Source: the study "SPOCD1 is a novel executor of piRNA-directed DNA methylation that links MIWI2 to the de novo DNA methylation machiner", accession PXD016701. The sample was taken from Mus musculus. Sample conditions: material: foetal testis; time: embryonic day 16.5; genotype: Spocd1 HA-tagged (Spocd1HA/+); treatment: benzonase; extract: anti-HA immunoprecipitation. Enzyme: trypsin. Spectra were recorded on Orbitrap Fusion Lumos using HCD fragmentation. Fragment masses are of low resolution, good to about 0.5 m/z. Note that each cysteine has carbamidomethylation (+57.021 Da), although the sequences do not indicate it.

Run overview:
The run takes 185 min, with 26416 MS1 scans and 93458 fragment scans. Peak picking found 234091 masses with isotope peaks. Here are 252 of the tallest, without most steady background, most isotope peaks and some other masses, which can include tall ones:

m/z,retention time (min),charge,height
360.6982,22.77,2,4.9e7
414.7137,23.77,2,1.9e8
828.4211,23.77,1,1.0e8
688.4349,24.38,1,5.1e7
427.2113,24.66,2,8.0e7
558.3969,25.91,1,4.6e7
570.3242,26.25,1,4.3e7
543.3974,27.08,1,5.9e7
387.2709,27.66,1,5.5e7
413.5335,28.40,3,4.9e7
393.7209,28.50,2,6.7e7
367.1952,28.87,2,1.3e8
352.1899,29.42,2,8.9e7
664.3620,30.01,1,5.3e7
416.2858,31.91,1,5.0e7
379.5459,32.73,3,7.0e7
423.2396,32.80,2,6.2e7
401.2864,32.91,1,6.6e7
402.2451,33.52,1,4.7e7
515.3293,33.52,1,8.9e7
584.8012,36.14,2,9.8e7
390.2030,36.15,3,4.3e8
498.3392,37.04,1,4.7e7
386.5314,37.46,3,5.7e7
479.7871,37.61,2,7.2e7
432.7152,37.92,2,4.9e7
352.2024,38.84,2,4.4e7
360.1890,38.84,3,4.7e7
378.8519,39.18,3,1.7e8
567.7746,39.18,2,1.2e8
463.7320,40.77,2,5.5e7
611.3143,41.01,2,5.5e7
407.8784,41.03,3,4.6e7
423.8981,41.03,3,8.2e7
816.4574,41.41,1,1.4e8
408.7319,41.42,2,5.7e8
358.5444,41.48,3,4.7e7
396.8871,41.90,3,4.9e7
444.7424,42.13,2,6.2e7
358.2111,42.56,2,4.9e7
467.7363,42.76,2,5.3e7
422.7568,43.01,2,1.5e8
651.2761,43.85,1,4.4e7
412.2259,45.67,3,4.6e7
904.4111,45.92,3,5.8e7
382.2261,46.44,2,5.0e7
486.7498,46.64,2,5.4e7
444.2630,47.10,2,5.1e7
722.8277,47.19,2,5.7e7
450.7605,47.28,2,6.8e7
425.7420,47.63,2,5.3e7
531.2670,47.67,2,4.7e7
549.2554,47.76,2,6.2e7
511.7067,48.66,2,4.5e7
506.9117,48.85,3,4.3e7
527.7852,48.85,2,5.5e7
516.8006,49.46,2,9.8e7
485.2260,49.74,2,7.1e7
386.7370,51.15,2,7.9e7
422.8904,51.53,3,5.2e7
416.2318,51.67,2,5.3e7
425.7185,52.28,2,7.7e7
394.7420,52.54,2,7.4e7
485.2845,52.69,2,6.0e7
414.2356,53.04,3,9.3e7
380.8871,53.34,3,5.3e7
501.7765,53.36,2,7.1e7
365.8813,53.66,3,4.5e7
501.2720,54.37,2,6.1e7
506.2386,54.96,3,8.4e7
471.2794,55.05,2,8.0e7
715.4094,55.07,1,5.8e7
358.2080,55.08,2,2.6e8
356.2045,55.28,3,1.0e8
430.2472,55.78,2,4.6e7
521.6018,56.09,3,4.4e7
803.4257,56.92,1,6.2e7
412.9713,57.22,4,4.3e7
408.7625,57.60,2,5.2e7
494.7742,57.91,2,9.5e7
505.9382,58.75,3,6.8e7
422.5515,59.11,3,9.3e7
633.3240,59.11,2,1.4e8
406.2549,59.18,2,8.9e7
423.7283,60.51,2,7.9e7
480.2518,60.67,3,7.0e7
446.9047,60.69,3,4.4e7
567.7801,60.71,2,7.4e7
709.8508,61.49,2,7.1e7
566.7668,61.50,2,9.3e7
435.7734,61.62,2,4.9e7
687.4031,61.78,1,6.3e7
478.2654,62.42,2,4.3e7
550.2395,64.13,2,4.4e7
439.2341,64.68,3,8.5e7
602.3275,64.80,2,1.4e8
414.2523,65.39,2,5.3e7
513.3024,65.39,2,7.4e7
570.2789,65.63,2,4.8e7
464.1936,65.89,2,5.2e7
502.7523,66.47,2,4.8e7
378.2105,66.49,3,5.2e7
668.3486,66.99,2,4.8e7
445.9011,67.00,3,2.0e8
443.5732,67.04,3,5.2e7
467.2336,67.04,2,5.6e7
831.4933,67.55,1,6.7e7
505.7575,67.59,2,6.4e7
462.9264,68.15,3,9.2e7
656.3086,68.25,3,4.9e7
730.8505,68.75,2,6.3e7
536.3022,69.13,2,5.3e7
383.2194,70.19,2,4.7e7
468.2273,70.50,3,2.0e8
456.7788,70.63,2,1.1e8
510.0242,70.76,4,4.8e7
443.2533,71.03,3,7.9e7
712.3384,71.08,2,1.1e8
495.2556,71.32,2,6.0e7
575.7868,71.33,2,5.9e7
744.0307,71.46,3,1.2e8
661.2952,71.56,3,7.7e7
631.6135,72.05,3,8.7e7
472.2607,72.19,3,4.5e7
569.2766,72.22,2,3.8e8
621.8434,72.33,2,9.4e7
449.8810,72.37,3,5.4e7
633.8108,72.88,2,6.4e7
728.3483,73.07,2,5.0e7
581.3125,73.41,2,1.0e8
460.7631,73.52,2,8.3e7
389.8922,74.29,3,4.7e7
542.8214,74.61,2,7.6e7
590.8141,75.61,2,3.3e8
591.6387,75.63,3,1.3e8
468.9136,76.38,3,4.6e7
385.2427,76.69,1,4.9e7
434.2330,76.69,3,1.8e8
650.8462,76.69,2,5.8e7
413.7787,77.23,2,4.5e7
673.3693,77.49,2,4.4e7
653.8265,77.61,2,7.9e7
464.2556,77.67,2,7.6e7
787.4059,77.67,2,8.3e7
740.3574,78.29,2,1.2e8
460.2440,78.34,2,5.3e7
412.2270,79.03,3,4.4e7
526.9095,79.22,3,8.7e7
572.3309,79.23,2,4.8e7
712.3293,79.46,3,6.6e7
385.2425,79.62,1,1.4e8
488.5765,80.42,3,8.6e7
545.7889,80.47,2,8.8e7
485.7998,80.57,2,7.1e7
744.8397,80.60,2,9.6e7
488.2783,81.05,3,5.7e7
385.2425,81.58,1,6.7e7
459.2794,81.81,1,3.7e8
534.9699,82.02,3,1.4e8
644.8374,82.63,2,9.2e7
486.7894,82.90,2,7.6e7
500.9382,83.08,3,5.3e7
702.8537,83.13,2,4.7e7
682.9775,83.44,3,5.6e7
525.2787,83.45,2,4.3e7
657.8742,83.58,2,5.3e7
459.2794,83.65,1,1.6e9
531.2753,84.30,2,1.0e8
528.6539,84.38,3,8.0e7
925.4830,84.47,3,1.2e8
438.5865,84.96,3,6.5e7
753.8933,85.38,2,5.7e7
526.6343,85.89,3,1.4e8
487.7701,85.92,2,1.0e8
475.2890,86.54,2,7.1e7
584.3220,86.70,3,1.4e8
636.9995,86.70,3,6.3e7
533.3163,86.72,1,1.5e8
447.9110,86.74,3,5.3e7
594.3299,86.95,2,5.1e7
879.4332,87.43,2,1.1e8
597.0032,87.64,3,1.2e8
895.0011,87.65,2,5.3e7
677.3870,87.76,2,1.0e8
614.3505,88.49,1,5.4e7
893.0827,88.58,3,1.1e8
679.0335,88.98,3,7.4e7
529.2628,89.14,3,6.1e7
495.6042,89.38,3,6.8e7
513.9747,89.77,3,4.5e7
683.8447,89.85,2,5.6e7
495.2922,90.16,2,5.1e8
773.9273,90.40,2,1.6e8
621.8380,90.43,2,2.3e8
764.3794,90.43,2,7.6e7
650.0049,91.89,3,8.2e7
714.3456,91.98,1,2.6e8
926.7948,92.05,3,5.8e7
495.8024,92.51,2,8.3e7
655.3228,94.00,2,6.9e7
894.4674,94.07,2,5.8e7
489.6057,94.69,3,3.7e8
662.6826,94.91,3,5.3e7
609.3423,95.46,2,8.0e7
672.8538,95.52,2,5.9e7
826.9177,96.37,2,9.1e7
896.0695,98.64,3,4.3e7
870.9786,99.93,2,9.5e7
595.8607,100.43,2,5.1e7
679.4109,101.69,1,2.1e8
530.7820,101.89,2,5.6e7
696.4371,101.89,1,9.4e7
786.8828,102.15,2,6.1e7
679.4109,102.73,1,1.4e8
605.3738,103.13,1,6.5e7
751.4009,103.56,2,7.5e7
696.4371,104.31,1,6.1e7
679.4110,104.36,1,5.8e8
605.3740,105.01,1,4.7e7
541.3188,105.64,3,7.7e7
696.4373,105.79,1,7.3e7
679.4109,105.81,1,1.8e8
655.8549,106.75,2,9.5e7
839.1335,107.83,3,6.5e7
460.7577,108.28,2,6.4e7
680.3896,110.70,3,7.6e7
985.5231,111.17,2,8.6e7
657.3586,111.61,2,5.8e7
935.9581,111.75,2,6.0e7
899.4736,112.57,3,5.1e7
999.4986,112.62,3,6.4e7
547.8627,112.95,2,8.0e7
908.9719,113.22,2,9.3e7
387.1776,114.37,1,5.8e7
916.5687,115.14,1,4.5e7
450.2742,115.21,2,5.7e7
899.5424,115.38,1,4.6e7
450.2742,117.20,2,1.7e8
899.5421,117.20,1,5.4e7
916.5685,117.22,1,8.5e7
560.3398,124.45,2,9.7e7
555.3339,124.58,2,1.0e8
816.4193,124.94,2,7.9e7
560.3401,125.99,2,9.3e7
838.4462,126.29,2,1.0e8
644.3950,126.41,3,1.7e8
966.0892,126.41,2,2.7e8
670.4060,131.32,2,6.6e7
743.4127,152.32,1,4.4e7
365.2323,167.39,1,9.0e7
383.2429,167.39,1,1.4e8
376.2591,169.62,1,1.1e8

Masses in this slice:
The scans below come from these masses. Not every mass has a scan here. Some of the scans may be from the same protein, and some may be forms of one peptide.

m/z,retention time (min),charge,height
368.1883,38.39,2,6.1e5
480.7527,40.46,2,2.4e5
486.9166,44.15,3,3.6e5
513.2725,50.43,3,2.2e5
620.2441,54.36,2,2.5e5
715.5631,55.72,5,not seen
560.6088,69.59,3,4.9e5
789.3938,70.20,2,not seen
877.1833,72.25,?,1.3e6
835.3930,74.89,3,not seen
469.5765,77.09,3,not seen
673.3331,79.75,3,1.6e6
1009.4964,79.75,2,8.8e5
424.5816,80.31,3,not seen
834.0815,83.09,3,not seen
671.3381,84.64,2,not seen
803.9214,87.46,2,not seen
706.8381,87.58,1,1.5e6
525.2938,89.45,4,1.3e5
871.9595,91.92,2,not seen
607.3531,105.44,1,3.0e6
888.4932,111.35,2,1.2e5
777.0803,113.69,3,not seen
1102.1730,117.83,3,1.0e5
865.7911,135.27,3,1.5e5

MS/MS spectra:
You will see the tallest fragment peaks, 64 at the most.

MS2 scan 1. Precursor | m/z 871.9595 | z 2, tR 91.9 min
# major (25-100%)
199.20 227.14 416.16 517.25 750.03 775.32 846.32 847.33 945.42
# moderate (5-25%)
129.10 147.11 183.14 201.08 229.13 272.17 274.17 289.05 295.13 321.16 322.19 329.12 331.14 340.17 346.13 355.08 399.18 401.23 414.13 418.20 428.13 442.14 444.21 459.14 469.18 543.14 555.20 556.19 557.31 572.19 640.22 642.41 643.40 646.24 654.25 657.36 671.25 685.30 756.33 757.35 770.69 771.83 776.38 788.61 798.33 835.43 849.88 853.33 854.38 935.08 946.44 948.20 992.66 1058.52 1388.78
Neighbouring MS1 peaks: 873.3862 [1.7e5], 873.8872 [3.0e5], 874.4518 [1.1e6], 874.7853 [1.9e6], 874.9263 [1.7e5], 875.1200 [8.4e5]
Fragment matches: 416.16 [y4], 517.25 [y5 +T], 646.24 [y6 +E], 775.32 [y7 +E], 846.32 [y8 +A], 945.42 [y9 +V], 1058.52 [y10 +L], 1388.78 [y13 +CGL], 227.14 [b2 +LI], 355.08 [b3 +Q], 572.19 [b5 +CG], 685.30 [b6 +L], 798.33 [b7 +L], 399.18 [y4-NH3], 750.03 [y14-H2O++], 555.20 [b5-NH3], 199.20 [a2], 657.36 [a6], 776.38 [y7 M+1], 847.33 [y8 M+1], 946.44 [y9 M+1]
Possible identities:
#1 LIQCGLLVAEETPGSR (99%)

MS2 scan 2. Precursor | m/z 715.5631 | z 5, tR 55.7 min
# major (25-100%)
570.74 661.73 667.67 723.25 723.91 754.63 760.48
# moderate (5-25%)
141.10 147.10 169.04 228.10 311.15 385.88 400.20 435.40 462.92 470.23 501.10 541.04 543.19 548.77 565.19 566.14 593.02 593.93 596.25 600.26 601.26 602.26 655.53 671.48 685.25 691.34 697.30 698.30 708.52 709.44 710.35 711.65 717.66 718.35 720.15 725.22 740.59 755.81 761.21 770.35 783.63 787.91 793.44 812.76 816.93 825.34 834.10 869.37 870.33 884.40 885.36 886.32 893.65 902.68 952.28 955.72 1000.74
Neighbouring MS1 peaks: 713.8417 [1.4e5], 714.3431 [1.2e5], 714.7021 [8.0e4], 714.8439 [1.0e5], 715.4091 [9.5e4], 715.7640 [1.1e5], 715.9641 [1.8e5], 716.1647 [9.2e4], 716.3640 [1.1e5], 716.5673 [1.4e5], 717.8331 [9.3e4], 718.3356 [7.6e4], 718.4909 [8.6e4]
Fragment matches: 462.92 [y7++], 834.10 [y14++], 902.68 [y15++ +H], 952.28 [y16++ +V], 1000.74 [y17++ +P], 667.67 [y17+++], 311.15 [b3 +(pyro)-QAQ], 787.91 [b16++], 884.40 [b26+++], 565.19 [b6-NH3], 691.34 [y18+++ or y11++]
Possible identities:
#1 (pyro)-QAQPSSKPASDVVQPAPVHTQGQVNDENRRPPR (90%)

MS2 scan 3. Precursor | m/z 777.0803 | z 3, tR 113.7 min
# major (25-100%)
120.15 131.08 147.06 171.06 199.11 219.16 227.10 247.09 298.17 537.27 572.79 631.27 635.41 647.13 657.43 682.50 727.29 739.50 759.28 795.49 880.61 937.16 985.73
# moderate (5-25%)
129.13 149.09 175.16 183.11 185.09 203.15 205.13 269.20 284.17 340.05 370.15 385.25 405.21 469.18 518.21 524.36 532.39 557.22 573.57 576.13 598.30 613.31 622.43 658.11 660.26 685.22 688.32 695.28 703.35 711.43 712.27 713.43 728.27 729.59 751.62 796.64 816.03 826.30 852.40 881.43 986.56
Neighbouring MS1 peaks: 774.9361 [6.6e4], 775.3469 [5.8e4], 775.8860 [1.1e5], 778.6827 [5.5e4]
Fragment matches: 175.16 [y1 +R], 660.26 [y5], 759.28 [y6 +V], 524.36 [y9++ +CAG], 572.79 [y10++ +P], 622.43 [y11++ +V], 751.62 [y13++ +EE], 816.03 [y14++ +E], 880.61 [y15++ +E], 937.16 [y16++ +L], 985.73 [y17++ +P], 657.43 [y17+++], 247.09 [b2 +FV], 219.16 [a2], 120.15 [imm F]
Possible identities:
#1 FVIPLEEEEVPCAGVKPLFR (99%)

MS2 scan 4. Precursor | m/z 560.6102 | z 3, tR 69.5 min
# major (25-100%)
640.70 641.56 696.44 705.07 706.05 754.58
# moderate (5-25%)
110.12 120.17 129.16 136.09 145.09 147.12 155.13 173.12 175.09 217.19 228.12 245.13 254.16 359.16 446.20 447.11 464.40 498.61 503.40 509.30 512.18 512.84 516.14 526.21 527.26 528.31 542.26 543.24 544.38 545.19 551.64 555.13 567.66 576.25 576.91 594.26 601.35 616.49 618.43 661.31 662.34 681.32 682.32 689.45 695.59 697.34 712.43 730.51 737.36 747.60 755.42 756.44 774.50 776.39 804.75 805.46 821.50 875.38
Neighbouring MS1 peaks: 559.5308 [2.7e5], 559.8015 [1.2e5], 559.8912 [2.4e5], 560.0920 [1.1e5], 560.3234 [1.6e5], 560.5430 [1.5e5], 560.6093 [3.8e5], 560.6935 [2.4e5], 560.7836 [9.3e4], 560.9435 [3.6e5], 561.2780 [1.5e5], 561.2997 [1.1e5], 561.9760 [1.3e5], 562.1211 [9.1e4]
Fragment matches: 175.09 [y1 +R], 641.56 [y5], 576.25 [y9++], 640.70 [y10++ +E], 705.07 [y11++ +Q], 173.12 [b2 +AT], 155.13 [b2-H2O], 254.16 [b3-H2O], 754.58 [y12++ or b7], 120.17 [imm F]
Possible identities:
#1 ATVQEQPERDFFGR (99%)

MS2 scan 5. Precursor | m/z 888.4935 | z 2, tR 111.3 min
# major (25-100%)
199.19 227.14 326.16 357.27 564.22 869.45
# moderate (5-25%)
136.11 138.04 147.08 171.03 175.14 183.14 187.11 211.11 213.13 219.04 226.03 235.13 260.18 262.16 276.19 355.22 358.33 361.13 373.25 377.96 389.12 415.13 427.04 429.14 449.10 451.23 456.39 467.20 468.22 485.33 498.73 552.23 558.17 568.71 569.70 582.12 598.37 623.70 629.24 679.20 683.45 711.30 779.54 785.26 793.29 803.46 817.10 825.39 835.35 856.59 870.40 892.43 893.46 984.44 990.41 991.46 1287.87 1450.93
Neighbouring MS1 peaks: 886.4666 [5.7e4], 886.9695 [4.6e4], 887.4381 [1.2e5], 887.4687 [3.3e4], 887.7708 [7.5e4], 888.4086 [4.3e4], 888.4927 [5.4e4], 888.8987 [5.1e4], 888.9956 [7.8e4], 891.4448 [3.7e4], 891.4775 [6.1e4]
Fragment matches: 147.08 [y1 +K], 260.18 [y2 +L], 357.27 [y3 +P], 485.33 [y4 +Q], 598.37 [y5 +L], 711.30 [y6 +L], 869.45 [y8 +GT], 984.44 [y9 +D], 227.14 [b2 +LL], 326.16 [b3 +V], 467.20 [y4-H2O], 468.22 [y4-NH3], 199.19 [a2], 136.11 [imm Y], 358.33 [y3 M+1], 870.40 [y8 M+1]
Possible identities:
#1 LLVYDTSDGTLLQPLK (99%)

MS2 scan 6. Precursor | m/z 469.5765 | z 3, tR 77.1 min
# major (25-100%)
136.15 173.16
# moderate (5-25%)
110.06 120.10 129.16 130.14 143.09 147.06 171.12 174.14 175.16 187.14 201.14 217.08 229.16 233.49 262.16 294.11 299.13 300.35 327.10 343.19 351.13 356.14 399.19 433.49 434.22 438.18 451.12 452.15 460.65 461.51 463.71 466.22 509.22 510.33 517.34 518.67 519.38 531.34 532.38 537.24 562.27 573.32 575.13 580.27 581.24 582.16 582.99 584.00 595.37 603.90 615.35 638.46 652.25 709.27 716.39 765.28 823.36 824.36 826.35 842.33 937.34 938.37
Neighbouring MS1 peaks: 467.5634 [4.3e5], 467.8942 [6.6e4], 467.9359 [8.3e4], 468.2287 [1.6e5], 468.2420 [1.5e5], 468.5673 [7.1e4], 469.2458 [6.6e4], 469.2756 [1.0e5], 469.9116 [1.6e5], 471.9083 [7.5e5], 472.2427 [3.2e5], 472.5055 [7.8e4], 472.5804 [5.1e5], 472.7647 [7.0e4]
Fragment matches: 175.16 [y1 +R], 262.16 [y2 +S], 399.19 [y3 +H], 562.27 [y4 +Y], 709.27 [y5 +F], 823.36 [y6 +N], 937.34 [y7 +N], 518.67 [y8++ +V], 603.90 [y10++ +GL], 201.14 [b2 +SI], 573.32 [b10++], 173.16 [a2], 343.19 [a4], 463.71 [precursor-H2O+++], 110.06 [imm H], 120.10 [imm F], 136.15 [imm Y], 824.36 [y6 M+1], 938.37 [y7 M+1]
Possible identities:
#1 SIGLVNNFYHSR (99%)

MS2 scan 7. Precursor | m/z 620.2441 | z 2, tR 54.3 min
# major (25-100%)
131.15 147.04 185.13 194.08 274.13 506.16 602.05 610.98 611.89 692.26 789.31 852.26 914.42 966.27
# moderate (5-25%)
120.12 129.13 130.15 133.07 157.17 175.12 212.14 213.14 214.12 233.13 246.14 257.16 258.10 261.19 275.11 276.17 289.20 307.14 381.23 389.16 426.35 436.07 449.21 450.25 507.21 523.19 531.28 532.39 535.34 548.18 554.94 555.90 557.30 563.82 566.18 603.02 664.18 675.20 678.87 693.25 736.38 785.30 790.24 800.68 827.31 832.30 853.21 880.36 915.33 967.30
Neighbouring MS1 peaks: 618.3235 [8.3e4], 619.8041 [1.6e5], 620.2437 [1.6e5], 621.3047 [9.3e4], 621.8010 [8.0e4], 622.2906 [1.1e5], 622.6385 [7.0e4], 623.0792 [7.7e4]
Fragment matches: 175.12 [y1 +R], 289.20 [y2 +N], 449.21 [y3 +C], 506.16 [y4 +G], 692.26 [y5 +W], 852.26 [y6 +C], 966.27 [y7 +N], 563.82 [y8++ +C], 274.13 [b2 +LC], 548.18 [b4 +NC], 675.20 [y5-NH3], 246.14 [a2], 610.98 [precursor-H2O++], 507.21 [y4 M+1], 693.25 [y5 M+1], 853.21 [y6 M+1], 967.30 [y7 M+1]
Possible identities:
#1 LCNCWGCNR (99%)

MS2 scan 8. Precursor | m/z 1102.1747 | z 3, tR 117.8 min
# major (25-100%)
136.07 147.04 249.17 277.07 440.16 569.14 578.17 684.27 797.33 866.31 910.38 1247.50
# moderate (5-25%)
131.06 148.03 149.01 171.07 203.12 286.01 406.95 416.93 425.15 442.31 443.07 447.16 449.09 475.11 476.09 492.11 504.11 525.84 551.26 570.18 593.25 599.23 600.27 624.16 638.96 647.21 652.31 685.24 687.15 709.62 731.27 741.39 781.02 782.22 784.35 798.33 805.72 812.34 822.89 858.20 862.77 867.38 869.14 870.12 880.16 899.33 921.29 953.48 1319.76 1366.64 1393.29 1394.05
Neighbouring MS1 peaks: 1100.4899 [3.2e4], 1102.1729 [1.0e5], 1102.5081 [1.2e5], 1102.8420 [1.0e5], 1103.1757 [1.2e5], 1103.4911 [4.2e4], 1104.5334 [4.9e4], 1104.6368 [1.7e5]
Fragment matches: 440.16 [y4], 569.14 [y5 +E], 684.27 [y6 +D], 797.33 [y7 +L], 910.38 [y8 +L], 578.17 [y10++ +PF], 1366.64 [y12 +PD], 741.39 [y13++ +D], 1247.50 [y22++], 1319.76 [y24++ +GS], 880.16 [y24+++], 1393.29 [y25++ +F], 277.07 [b2 +YL], 449.09 [b4 +GD], 551.26 [y5-H2O], 249.17 [a2], 136.07 [imm Y], 570.18 [y5 M+1], 685.24 [y6 M+1], 798.33 [y7 M+1]
Possible identities:
#1 YLGDAFGSPQTDHGFETDPDPFLLDEPAPR (90%)

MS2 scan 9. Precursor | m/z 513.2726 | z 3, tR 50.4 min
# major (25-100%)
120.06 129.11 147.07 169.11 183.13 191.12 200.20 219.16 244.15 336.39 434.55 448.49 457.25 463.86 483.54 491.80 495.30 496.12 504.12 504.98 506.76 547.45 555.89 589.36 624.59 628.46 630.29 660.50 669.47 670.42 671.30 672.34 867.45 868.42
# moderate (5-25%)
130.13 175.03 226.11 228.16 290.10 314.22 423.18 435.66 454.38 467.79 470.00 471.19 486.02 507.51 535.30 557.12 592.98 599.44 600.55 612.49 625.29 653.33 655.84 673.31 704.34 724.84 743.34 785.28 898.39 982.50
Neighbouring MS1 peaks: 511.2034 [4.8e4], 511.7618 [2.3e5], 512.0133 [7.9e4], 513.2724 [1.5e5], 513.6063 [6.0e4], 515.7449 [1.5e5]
Fragment matches: 147.07 [y1 +K], 244.15 [y2 +P], 671.30 [y6], 336.39 [y6++], 867.45 [y8 +PV], 434.55 [y8++], 290.10 [y8+++], 982.50 [y9 +D], 491.80 [y9++], 555.89 [y10++ +Q], 612.49 [y11++ +L], 669.47 [y12++ +N], 200.20 [b2 +AQ], 314.22 [b3 +N], 129.11 [y1-H2O], 226.11 [y2-H2O], 653.33 [y6-H2O or b6-NH3], 672.34 [y6 M+1], 868.42 [y8 M+1]
Possible identities:
#1 AQNLQDPVPKDSPK isolated at M+1 (99%)

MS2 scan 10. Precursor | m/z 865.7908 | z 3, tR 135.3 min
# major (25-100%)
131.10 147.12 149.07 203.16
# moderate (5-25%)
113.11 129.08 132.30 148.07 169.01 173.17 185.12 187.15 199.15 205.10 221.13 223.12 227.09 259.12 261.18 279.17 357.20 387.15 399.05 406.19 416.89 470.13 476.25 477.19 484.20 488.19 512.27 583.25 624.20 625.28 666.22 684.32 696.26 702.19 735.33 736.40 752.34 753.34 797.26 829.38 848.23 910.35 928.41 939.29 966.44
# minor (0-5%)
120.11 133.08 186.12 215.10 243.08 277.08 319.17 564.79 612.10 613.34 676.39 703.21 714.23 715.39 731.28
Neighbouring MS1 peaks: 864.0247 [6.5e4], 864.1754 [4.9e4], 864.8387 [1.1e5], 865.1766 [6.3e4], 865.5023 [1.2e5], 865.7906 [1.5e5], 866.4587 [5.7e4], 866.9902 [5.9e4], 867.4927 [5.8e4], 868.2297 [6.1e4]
Fragment matches: 147.12 [y1 +K], 319.17 [y3 +TA], 406.19 [y4 +S], 477.19 [y5 +A], 624.20 [y6 +F], 752.34 [y7 +Q], 966.44 [y9 +TL], 484.20 [y9++], 227.09 [b2 +II], 387.15 [b3 +C], 488.19 [b4 +T], 129.08 [y1-H2O], 735.33 [y7-NH3], 470.13 [b4-H2O], 583.25 [b5-H2O], 684.32 [b6-H2O], 199.15 [a2], 120.11 [imm F]
Possible identities:
#1 IICTITPASLDETLTTLQFASTAK (90%)

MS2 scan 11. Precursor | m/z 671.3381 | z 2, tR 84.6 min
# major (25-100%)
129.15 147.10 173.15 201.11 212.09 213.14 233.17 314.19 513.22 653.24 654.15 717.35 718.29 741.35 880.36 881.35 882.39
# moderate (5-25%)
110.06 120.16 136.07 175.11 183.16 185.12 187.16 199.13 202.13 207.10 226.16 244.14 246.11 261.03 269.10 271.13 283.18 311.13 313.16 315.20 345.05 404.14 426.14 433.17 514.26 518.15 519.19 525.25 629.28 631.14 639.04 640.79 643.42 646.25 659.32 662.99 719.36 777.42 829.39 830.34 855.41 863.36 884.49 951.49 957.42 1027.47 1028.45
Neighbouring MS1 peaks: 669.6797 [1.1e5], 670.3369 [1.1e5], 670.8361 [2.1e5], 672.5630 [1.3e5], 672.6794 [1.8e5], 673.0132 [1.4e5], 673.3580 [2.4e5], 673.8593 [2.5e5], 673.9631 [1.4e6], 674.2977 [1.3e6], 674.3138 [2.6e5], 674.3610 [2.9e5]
Fragment matches: 147.10 [y1 +K], 244.14 [y2 +P], 404.14 [y3 +C], 518.15 [y4 +N], 646.25 [y5 +Q], 717.35 [y6 +A], 880.36 [y7 +Y], 1027.47 [y8 +F], 201.11 [b2 +SL], 314.19 [b3 +L], 129.15 [y1-H2O], 226.16 [y2-H2O], 629.28 [y5-NH3], 863.36 [y7-NH3], 183.16 [b2-H2O], 173.15 [a2], 433.17 [a4], 120.16 [imm F], 136.07 [imm Y], 718.29 [y6 M+1]
Possible identities:
#1 SLLFYAQNCPK isolated at M+1 (99%)

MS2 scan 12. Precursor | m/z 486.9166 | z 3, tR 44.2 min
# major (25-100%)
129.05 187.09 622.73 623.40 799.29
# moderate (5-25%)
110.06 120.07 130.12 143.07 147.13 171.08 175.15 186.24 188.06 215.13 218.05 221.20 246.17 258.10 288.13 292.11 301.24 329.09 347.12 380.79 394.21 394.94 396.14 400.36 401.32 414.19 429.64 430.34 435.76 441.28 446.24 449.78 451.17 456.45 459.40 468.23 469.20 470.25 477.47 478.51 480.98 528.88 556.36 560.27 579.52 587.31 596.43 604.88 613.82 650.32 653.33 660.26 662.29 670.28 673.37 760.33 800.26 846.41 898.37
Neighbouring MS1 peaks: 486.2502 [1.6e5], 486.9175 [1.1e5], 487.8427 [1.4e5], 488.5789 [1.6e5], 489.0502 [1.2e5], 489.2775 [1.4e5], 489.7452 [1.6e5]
Fragment matches: 147.13 [y1 +K], 246.17 [y2 +V], 662.29 [y5 +CQQ], 799.29 [y6 +H], 400.36 [y6++], 898.37 [y7 +V], 449.78 [y7++], 528.88 [y9++ +SA], 579.52 [y10++ +T], 622.73 [y11++ +S], 215.13 [b2 +TL], 660.26 [b7], 129.05 [y1-H2O], 613.82 [y11-H2O++], 670.28 [y12-H2O++], 187.09 [a2], 480.98 [precursor-H2O+++], 110.06 [imm H], 800.26 [y6 M+1]
Possible identities:
#1 TLSTSAVHCQQVK (99%)

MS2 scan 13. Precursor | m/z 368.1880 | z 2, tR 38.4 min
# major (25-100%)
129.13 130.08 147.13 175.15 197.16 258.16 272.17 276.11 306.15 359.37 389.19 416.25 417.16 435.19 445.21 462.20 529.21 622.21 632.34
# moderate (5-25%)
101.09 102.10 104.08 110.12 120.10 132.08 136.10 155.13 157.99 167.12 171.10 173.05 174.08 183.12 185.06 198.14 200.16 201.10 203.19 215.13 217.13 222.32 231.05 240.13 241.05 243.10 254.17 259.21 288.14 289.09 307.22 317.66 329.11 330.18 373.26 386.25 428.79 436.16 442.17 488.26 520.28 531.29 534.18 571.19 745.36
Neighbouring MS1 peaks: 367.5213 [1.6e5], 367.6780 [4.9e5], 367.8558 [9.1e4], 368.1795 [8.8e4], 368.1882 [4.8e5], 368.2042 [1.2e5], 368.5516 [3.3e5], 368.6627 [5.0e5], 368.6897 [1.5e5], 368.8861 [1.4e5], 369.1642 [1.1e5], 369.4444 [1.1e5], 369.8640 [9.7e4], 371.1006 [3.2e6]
Fragment matches: no assignments
Possible identities: no reliable match

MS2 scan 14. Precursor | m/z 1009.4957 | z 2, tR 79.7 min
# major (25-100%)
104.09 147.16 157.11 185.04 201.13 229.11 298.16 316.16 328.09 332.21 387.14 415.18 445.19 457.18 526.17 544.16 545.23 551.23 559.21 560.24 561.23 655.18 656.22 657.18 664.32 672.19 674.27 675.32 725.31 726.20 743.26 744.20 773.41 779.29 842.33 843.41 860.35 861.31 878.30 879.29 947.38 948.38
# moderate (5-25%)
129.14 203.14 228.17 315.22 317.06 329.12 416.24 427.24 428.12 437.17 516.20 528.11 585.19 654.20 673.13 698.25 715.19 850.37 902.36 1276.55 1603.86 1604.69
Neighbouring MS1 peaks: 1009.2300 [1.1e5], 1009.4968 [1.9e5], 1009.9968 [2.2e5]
Fragment matches: 147.16 [y1 +K], 332.21 [y3 +NA], 445.19 [y4 +L], 559.21 [y5 +N], 674.27 [y6 +D], 773.41 [y7 +V], 860.35 [y8 +S], 947.38 [y9 +S], 1603.86 [y15], 185.04 [b2 +SP], 316.16 [b3 +M], 415.18 [b4 +V], 544.16 [b5 +E], 672.19 [b6 +Q], 743.26 [b7 +A], 842.33 [b8 +V], 201.13 [y2-NH3], 427.24 [y4-H2O], 428.12 [y4-NH3], 656.22 [y6-H2O], 526.17 [b5-H2O], 654.20 [b6-H2O], 655.18 [b6-NH3], 725.31 [b7-H2O], 157.11 [a2], 387.14 [a4], 516.20 [a5], 715.19 [a7], 104.09 [imm M], 416.24 [b4 M+1], 545.23 [b5 M+1], 560.24 [y5 M+1], 673.13 [b6 M+1], 675.32 [y6 M+1], 744.20 [b7 M+1], 843.41 [b8 M+1], 861.31 [y8 M+1], 948.38 [y9 M+1], 1604.69 [y15 M+1]
Possible identities:
#1 SPMVEQAVQTSSVDNLNAK (99%)

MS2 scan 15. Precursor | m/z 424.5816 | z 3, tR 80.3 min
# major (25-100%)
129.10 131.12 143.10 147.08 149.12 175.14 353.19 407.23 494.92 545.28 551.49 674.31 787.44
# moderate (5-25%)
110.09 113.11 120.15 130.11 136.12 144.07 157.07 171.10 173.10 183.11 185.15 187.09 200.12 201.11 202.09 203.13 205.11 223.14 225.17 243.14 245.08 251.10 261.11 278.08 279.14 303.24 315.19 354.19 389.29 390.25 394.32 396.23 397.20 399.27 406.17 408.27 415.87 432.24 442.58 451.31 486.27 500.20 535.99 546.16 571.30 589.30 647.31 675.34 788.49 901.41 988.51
Fragment matches: 175.14 [y1 +R], 303.24 [y2 +K], 432.24 [y3 +E], 545.28 [y4 +L], 674.31 [y5 +E], 787.44 [y6 +L], 394.32 [y6++], 901.41 [y7 +N], 451.31 [y7++], 988.51 [y8 +S], 494.92 [y8++], 551.49 [y9++ +L], 171.10 [b2 +GL], 243.14 [b5++ +LSN], 157.07 [y1-H2O], 353.19 [b4-H2O], 143.10 [a2], 354.19 [b4-H2O M+1], 546.16 [y4 M+1], 675.34 [y5 M+1], 788.49 [y6 M+1]
Possible identities:
#1 GLLSNLELEKR (99%)

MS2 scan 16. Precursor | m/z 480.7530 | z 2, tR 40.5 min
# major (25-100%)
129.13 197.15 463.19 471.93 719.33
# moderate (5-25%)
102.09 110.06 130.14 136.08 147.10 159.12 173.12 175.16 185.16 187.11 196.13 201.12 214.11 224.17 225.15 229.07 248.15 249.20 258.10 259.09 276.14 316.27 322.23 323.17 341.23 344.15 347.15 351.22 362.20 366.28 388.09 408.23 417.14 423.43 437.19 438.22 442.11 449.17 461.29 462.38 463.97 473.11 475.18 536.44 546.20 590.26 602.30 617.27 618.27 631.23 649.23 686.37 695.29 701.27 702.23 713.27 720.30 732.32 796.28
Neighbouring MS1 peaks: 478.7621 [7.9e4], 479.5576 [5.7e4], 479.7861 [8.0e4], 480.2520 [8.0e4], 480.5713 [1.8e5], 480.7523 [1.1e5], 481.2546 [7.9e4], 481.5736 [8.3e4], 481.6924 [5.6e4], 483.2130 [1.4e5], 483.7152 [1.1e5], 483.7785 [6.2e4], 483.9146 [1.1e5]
Fragment matches: 147.10 [y1 +K], 248.15 [y2 +T], 362.20 [y3 +N], 461.29 [y4 +V], 590.26 [y5 +E], 719.33 [y6 +E], 713.27 [b6], 129.13 [y1-H2O], 344.15 [y3-H2O], 224.17 [b2-H2O], 225.15 [b2-NH3], 695.29 [b6-H2O], 796.28 [b7-H2O], 214.11 [a2], 471.93 [precursor-H2O++], 720.30 [y6 M+1]
Possible identities:
#1 QLEEVNTK (99%)

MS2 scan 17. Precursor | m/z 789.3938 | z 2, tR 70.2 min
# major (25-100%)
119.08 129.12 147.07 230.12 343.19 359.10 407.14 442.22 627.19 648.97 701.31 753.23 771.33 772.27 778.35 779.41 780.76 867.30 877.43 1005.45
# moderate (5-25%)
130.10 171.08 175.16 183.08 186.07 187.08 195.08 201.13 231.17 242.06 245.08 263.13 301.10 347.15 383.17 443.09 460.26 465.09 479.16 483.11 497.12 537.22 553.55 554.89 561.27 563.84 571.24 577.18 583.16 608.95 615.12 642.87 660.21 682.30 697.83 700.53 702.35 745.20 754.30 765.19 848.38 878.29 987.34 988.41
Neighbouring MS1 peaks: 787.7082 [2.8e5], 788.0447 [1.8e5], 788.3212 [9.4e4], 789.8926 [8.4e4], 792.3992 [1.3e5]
Fragment matches: 147.07 [y1 +K], 778.35 [y6], 877.43 [y7 +V], 1005.45 [y8 +Q], 230.12 [b2 +TQ], 359.10 [b3 +E], 460.26 [b4 +T], 701.31 [b6 +LQ], 129.12 [y1-H2O], 242.06 [y2-H2O], 988.41 [y8-NH3], 442.22 [b4-H2O], 780.76 [precursor-H2O++], 779.41 [y6 M+1], 878.29 [y7 M+1]
Possible identities:
#1 TQETLQVECTQLK (99%)

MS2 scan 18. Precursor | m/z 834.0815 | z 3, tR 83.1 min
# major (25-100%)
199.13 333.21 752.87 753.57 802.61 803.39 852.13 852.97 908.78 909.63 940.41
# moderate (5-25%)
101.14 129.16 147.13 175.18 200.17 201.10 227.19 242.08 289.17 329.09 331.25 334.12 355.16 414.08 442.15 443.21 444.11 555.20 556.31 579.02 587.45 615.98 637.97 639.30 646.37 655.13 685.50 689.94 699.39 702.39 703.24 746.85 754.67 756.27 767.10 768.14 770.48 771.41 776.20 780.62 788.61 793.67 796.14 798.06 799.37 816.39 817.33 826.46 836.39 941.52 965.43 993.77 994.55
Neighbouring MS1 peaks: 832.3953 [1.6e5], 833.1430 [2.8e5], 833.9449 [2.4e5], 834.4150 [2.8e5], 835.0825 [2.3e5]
Compared with scan 1, the neutral mass is about 757.32 Da heavier. The peaks in common include that scan's b2, b3 and b6.
Fragment matches: 175.18 [y1 +R], 333.21 [y3 +TG], 587.45 [y11++], 637.97 [y12++ +T], 702.39 [y13++ +E], 767.10 [y14++ +E], 802.61 [y15++ +A], 852.13 [y16++ +V], 908.78 [y17++ +L], 965.43 [y18++ +L], 993.77 [y19++ +G], 227.19 [b2 +LI], 355.16 [b3 +Q], 685.50 [b6 +CGL], 555.20 [b5-NH3], 199.13 [a2], 770.48 [a7], 776.20 [y7 or b15-H2O++]
Possible identities:
#1 LIQCGLLVAEETPGSRPACDTGR (99%)

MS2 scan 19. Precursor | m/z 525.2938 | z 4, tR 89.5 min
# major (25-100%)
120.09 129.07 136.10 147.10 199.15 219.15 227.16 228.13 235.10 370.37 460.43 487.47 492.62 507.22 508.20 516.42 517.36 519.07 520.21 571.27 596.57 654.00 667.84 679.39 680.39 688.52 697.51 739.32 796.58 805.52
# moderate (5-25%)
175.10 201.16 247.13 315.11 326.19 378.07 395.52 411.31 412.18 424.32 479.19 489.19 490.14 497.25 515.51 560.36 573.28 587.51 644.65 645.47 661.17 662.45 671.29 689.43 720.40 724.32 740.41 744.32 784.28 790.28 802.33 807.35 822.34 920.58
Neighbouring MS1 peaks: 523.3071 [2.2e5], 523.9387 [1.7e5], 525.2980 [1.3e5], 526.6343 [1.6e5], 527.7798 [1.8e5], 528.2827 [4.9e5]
Relative to scan 5, the neutral mass is about 322.17 Da heavier. Recurring here: scan 5's b2, b3 and y1. Shifted by that mass: that scan's y3 to 679.39 (y6 here), y4 to 807.35 (y7 here), y5 to 920.58 (y8 here).
Fragment matches: 147.10 [y1 +K], 235.10 [y4++ +KGH], 679.39 [y6 +PL], 807.35 [y7 +Q], 920.58 [y8 +L], 596.57 [y11++ +GTL], 654.00 [y12++ +D], 697.51 [y13++ +S], 805.52 [y15++ +DT], 227.16 [b2 +LL], 326.19 [b3 +V], 489.19 [b4 +Y], 129.07 [y1-H2O], 199.15 [a2], 662.45 [y6-NH3 or y18+++], 136.10 [imm Y], 680.39 [y6 M+1]
Possible identities:
#1 LLVYDTSDGTLLQPLKGHK (99%)

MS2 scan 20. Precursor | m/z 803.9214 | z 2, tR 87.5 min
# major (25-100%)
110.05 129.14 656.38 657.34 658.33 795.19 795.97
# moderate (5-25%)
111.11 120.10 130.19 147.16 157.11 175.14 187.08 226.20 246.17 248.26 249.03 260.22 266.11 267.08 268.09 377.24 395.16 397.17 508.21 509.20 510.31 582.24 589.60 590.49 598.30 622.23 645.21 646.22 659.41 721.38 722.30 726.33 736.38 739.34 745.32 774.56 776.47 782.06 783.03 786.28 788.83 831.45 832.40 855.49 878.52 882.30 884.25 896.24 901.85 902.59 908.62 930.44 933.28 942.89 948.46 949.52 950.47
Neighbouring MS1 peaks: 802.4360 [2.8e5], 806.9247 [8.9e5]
Fragment matches: no assignments
Possible identities: none found

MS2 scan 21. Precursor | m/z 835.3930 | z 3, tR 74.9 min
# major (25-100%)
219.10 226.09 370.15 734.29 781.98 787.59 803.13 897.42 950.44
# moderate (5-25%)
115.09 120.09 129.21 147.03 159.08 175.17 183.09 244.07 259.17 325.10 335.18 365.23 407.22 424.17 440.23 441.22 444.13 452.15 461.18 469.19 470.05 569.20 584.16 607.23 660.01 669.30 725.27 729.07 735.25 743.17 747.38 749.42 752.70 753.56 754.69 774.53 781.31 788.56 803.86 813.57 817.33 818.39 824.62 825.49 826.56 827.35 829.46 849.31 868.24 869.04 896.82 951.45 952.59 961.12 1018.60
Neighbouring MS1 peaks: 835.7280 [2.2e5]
Fragment matches: 175.17 [y1 +R], 461.18 [y4 +KGT], 734.29 [y7 +SGE], 849.31 [y8 +D], 950.44 [y9 +T], 669.30 [y12++ +SLW], 781.31 [y15++ +GPA], 897.42 [y18++ +GSS], 961.12 [y19++ +Q], 1018.60 [y20++ +D], 787.59 [y23+++ +PQV], 370.15 [b4], 469.19 [b5 +V], 584.16 [b6 +D], 452.15 [b5-NH3], 441.22 [a5], 829.46 [precursor-H2O+++], 159.08 [imm W], 735.25 [y7 M+1], 951.45 [y9 M+1]
Possible identities:
#1 SGPQVDQGSSGPASLWTDSGEKGTR (99%)

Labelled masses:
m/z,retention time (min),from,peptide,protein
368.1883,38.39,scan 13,unlabelled,-
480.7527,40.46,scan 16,QLEEVNTK,Cenpe
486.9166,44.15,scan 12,TLSTSAVHCQQVK,Alas1
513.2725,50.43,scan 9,AQNLQDPVPKDSPK isolated at M+1,Cenpe
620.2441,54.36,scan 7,LCNCWGCNR,Gpat2
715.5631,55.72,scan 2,(pyro)-QAQPSSKPASDVVQPAPVHTQGQVNDENRRPPR,Lsm14b
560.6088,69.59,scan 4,ATVQEQPERDFFGR,Chtf18
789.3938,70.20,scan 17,TQETLQVECTQLK,Cenpe
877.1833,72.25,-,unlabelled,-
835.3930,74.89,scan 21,SGPQVDQGSSGPASLWTDSGEKGTR,Chtf18
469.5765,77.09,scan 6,SIGLVNNFYHSR,Cenpe
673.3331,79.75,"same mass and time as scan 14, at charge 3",SPMVEQAVQTSSVDNLNAK,Lsm14b
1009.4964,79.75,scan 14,SPMVEQAVQTSSVDNLNAK,Lsm14b
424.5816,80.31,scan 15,GLLSNLELEKR,Cenpe
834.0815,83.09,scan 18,LIQCGLLVAEETPGSRPACDTGR,Gpat2
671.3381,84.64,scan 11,SLLFYAQNCPK isolated at M+1,Alas1
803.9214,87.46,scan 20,unlabelled,-
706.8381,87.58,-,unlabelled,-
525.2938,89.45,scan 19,LLVYDTSDGTLLQPLKGHK,Ift122
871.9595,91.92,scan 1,LIQCGLLVAEETPGSR,Gpat2
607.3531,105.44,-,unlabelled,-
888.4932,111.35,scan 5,LLVYDTSDGTLLQPLK,Ift122
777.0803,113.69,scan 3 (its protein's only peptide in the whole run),FVIPLEEEEVPCAGVKPLFR,Ercc1 (rests on one peptide)
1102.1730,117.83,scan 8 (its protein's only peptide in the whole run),YLGDAFGSPQTDHGFETDPDPFLLDEPAPR,Zfp395 (rests on one peptide)
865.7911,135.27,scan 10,IICTITPASLDETLTTLQFASTAK,Cenpe

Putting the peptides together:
- Scans 1, 7 and 18: 3 peptides of Glycerol-3-phosphate acyltransferase 2, mitochondrial (Gpat2, Q14DK4). These scans cover residues 362-370 and 628-650 of its 801 residues.
- Scans 2 and 14: 2 peptides of Protein LSM14 homolog B (Lsm14b, Q8CGC4). These scans cover residues 154-172 and 189-221 of its 385 residues.
- Scans 4 and 21: 2 peptides of Chromosome transmission fidelity protein 18 homolog (Chtf18, Q8BIW9). These scans cover residues 858-882 and 900-913 of its 969 residues.
- Scans 5 and 19: 2 peptides of Intraflagellar transport protein 122 homolog (Ift122, Q6NWV3). These scans cover residues 35-53 of its 1182 residues.
- Scans 6, 9, 10, 15, 16 and 17: 6 peptides of Centromere-associated protein E (Cenpe, Q6RT24). These scans cover residues 304-327, 358-365, 711-721, 1351-1363, 2130-2141 and 2403-2416 of its 2474 residues.
- Scans 11 and 12: 2 peptides of 5-aminolevulinate synthase, non-specific, mitochondrial (Alas1, Q8VC19). These scans cover residues 25-35 and 47-59 of its 642 residues.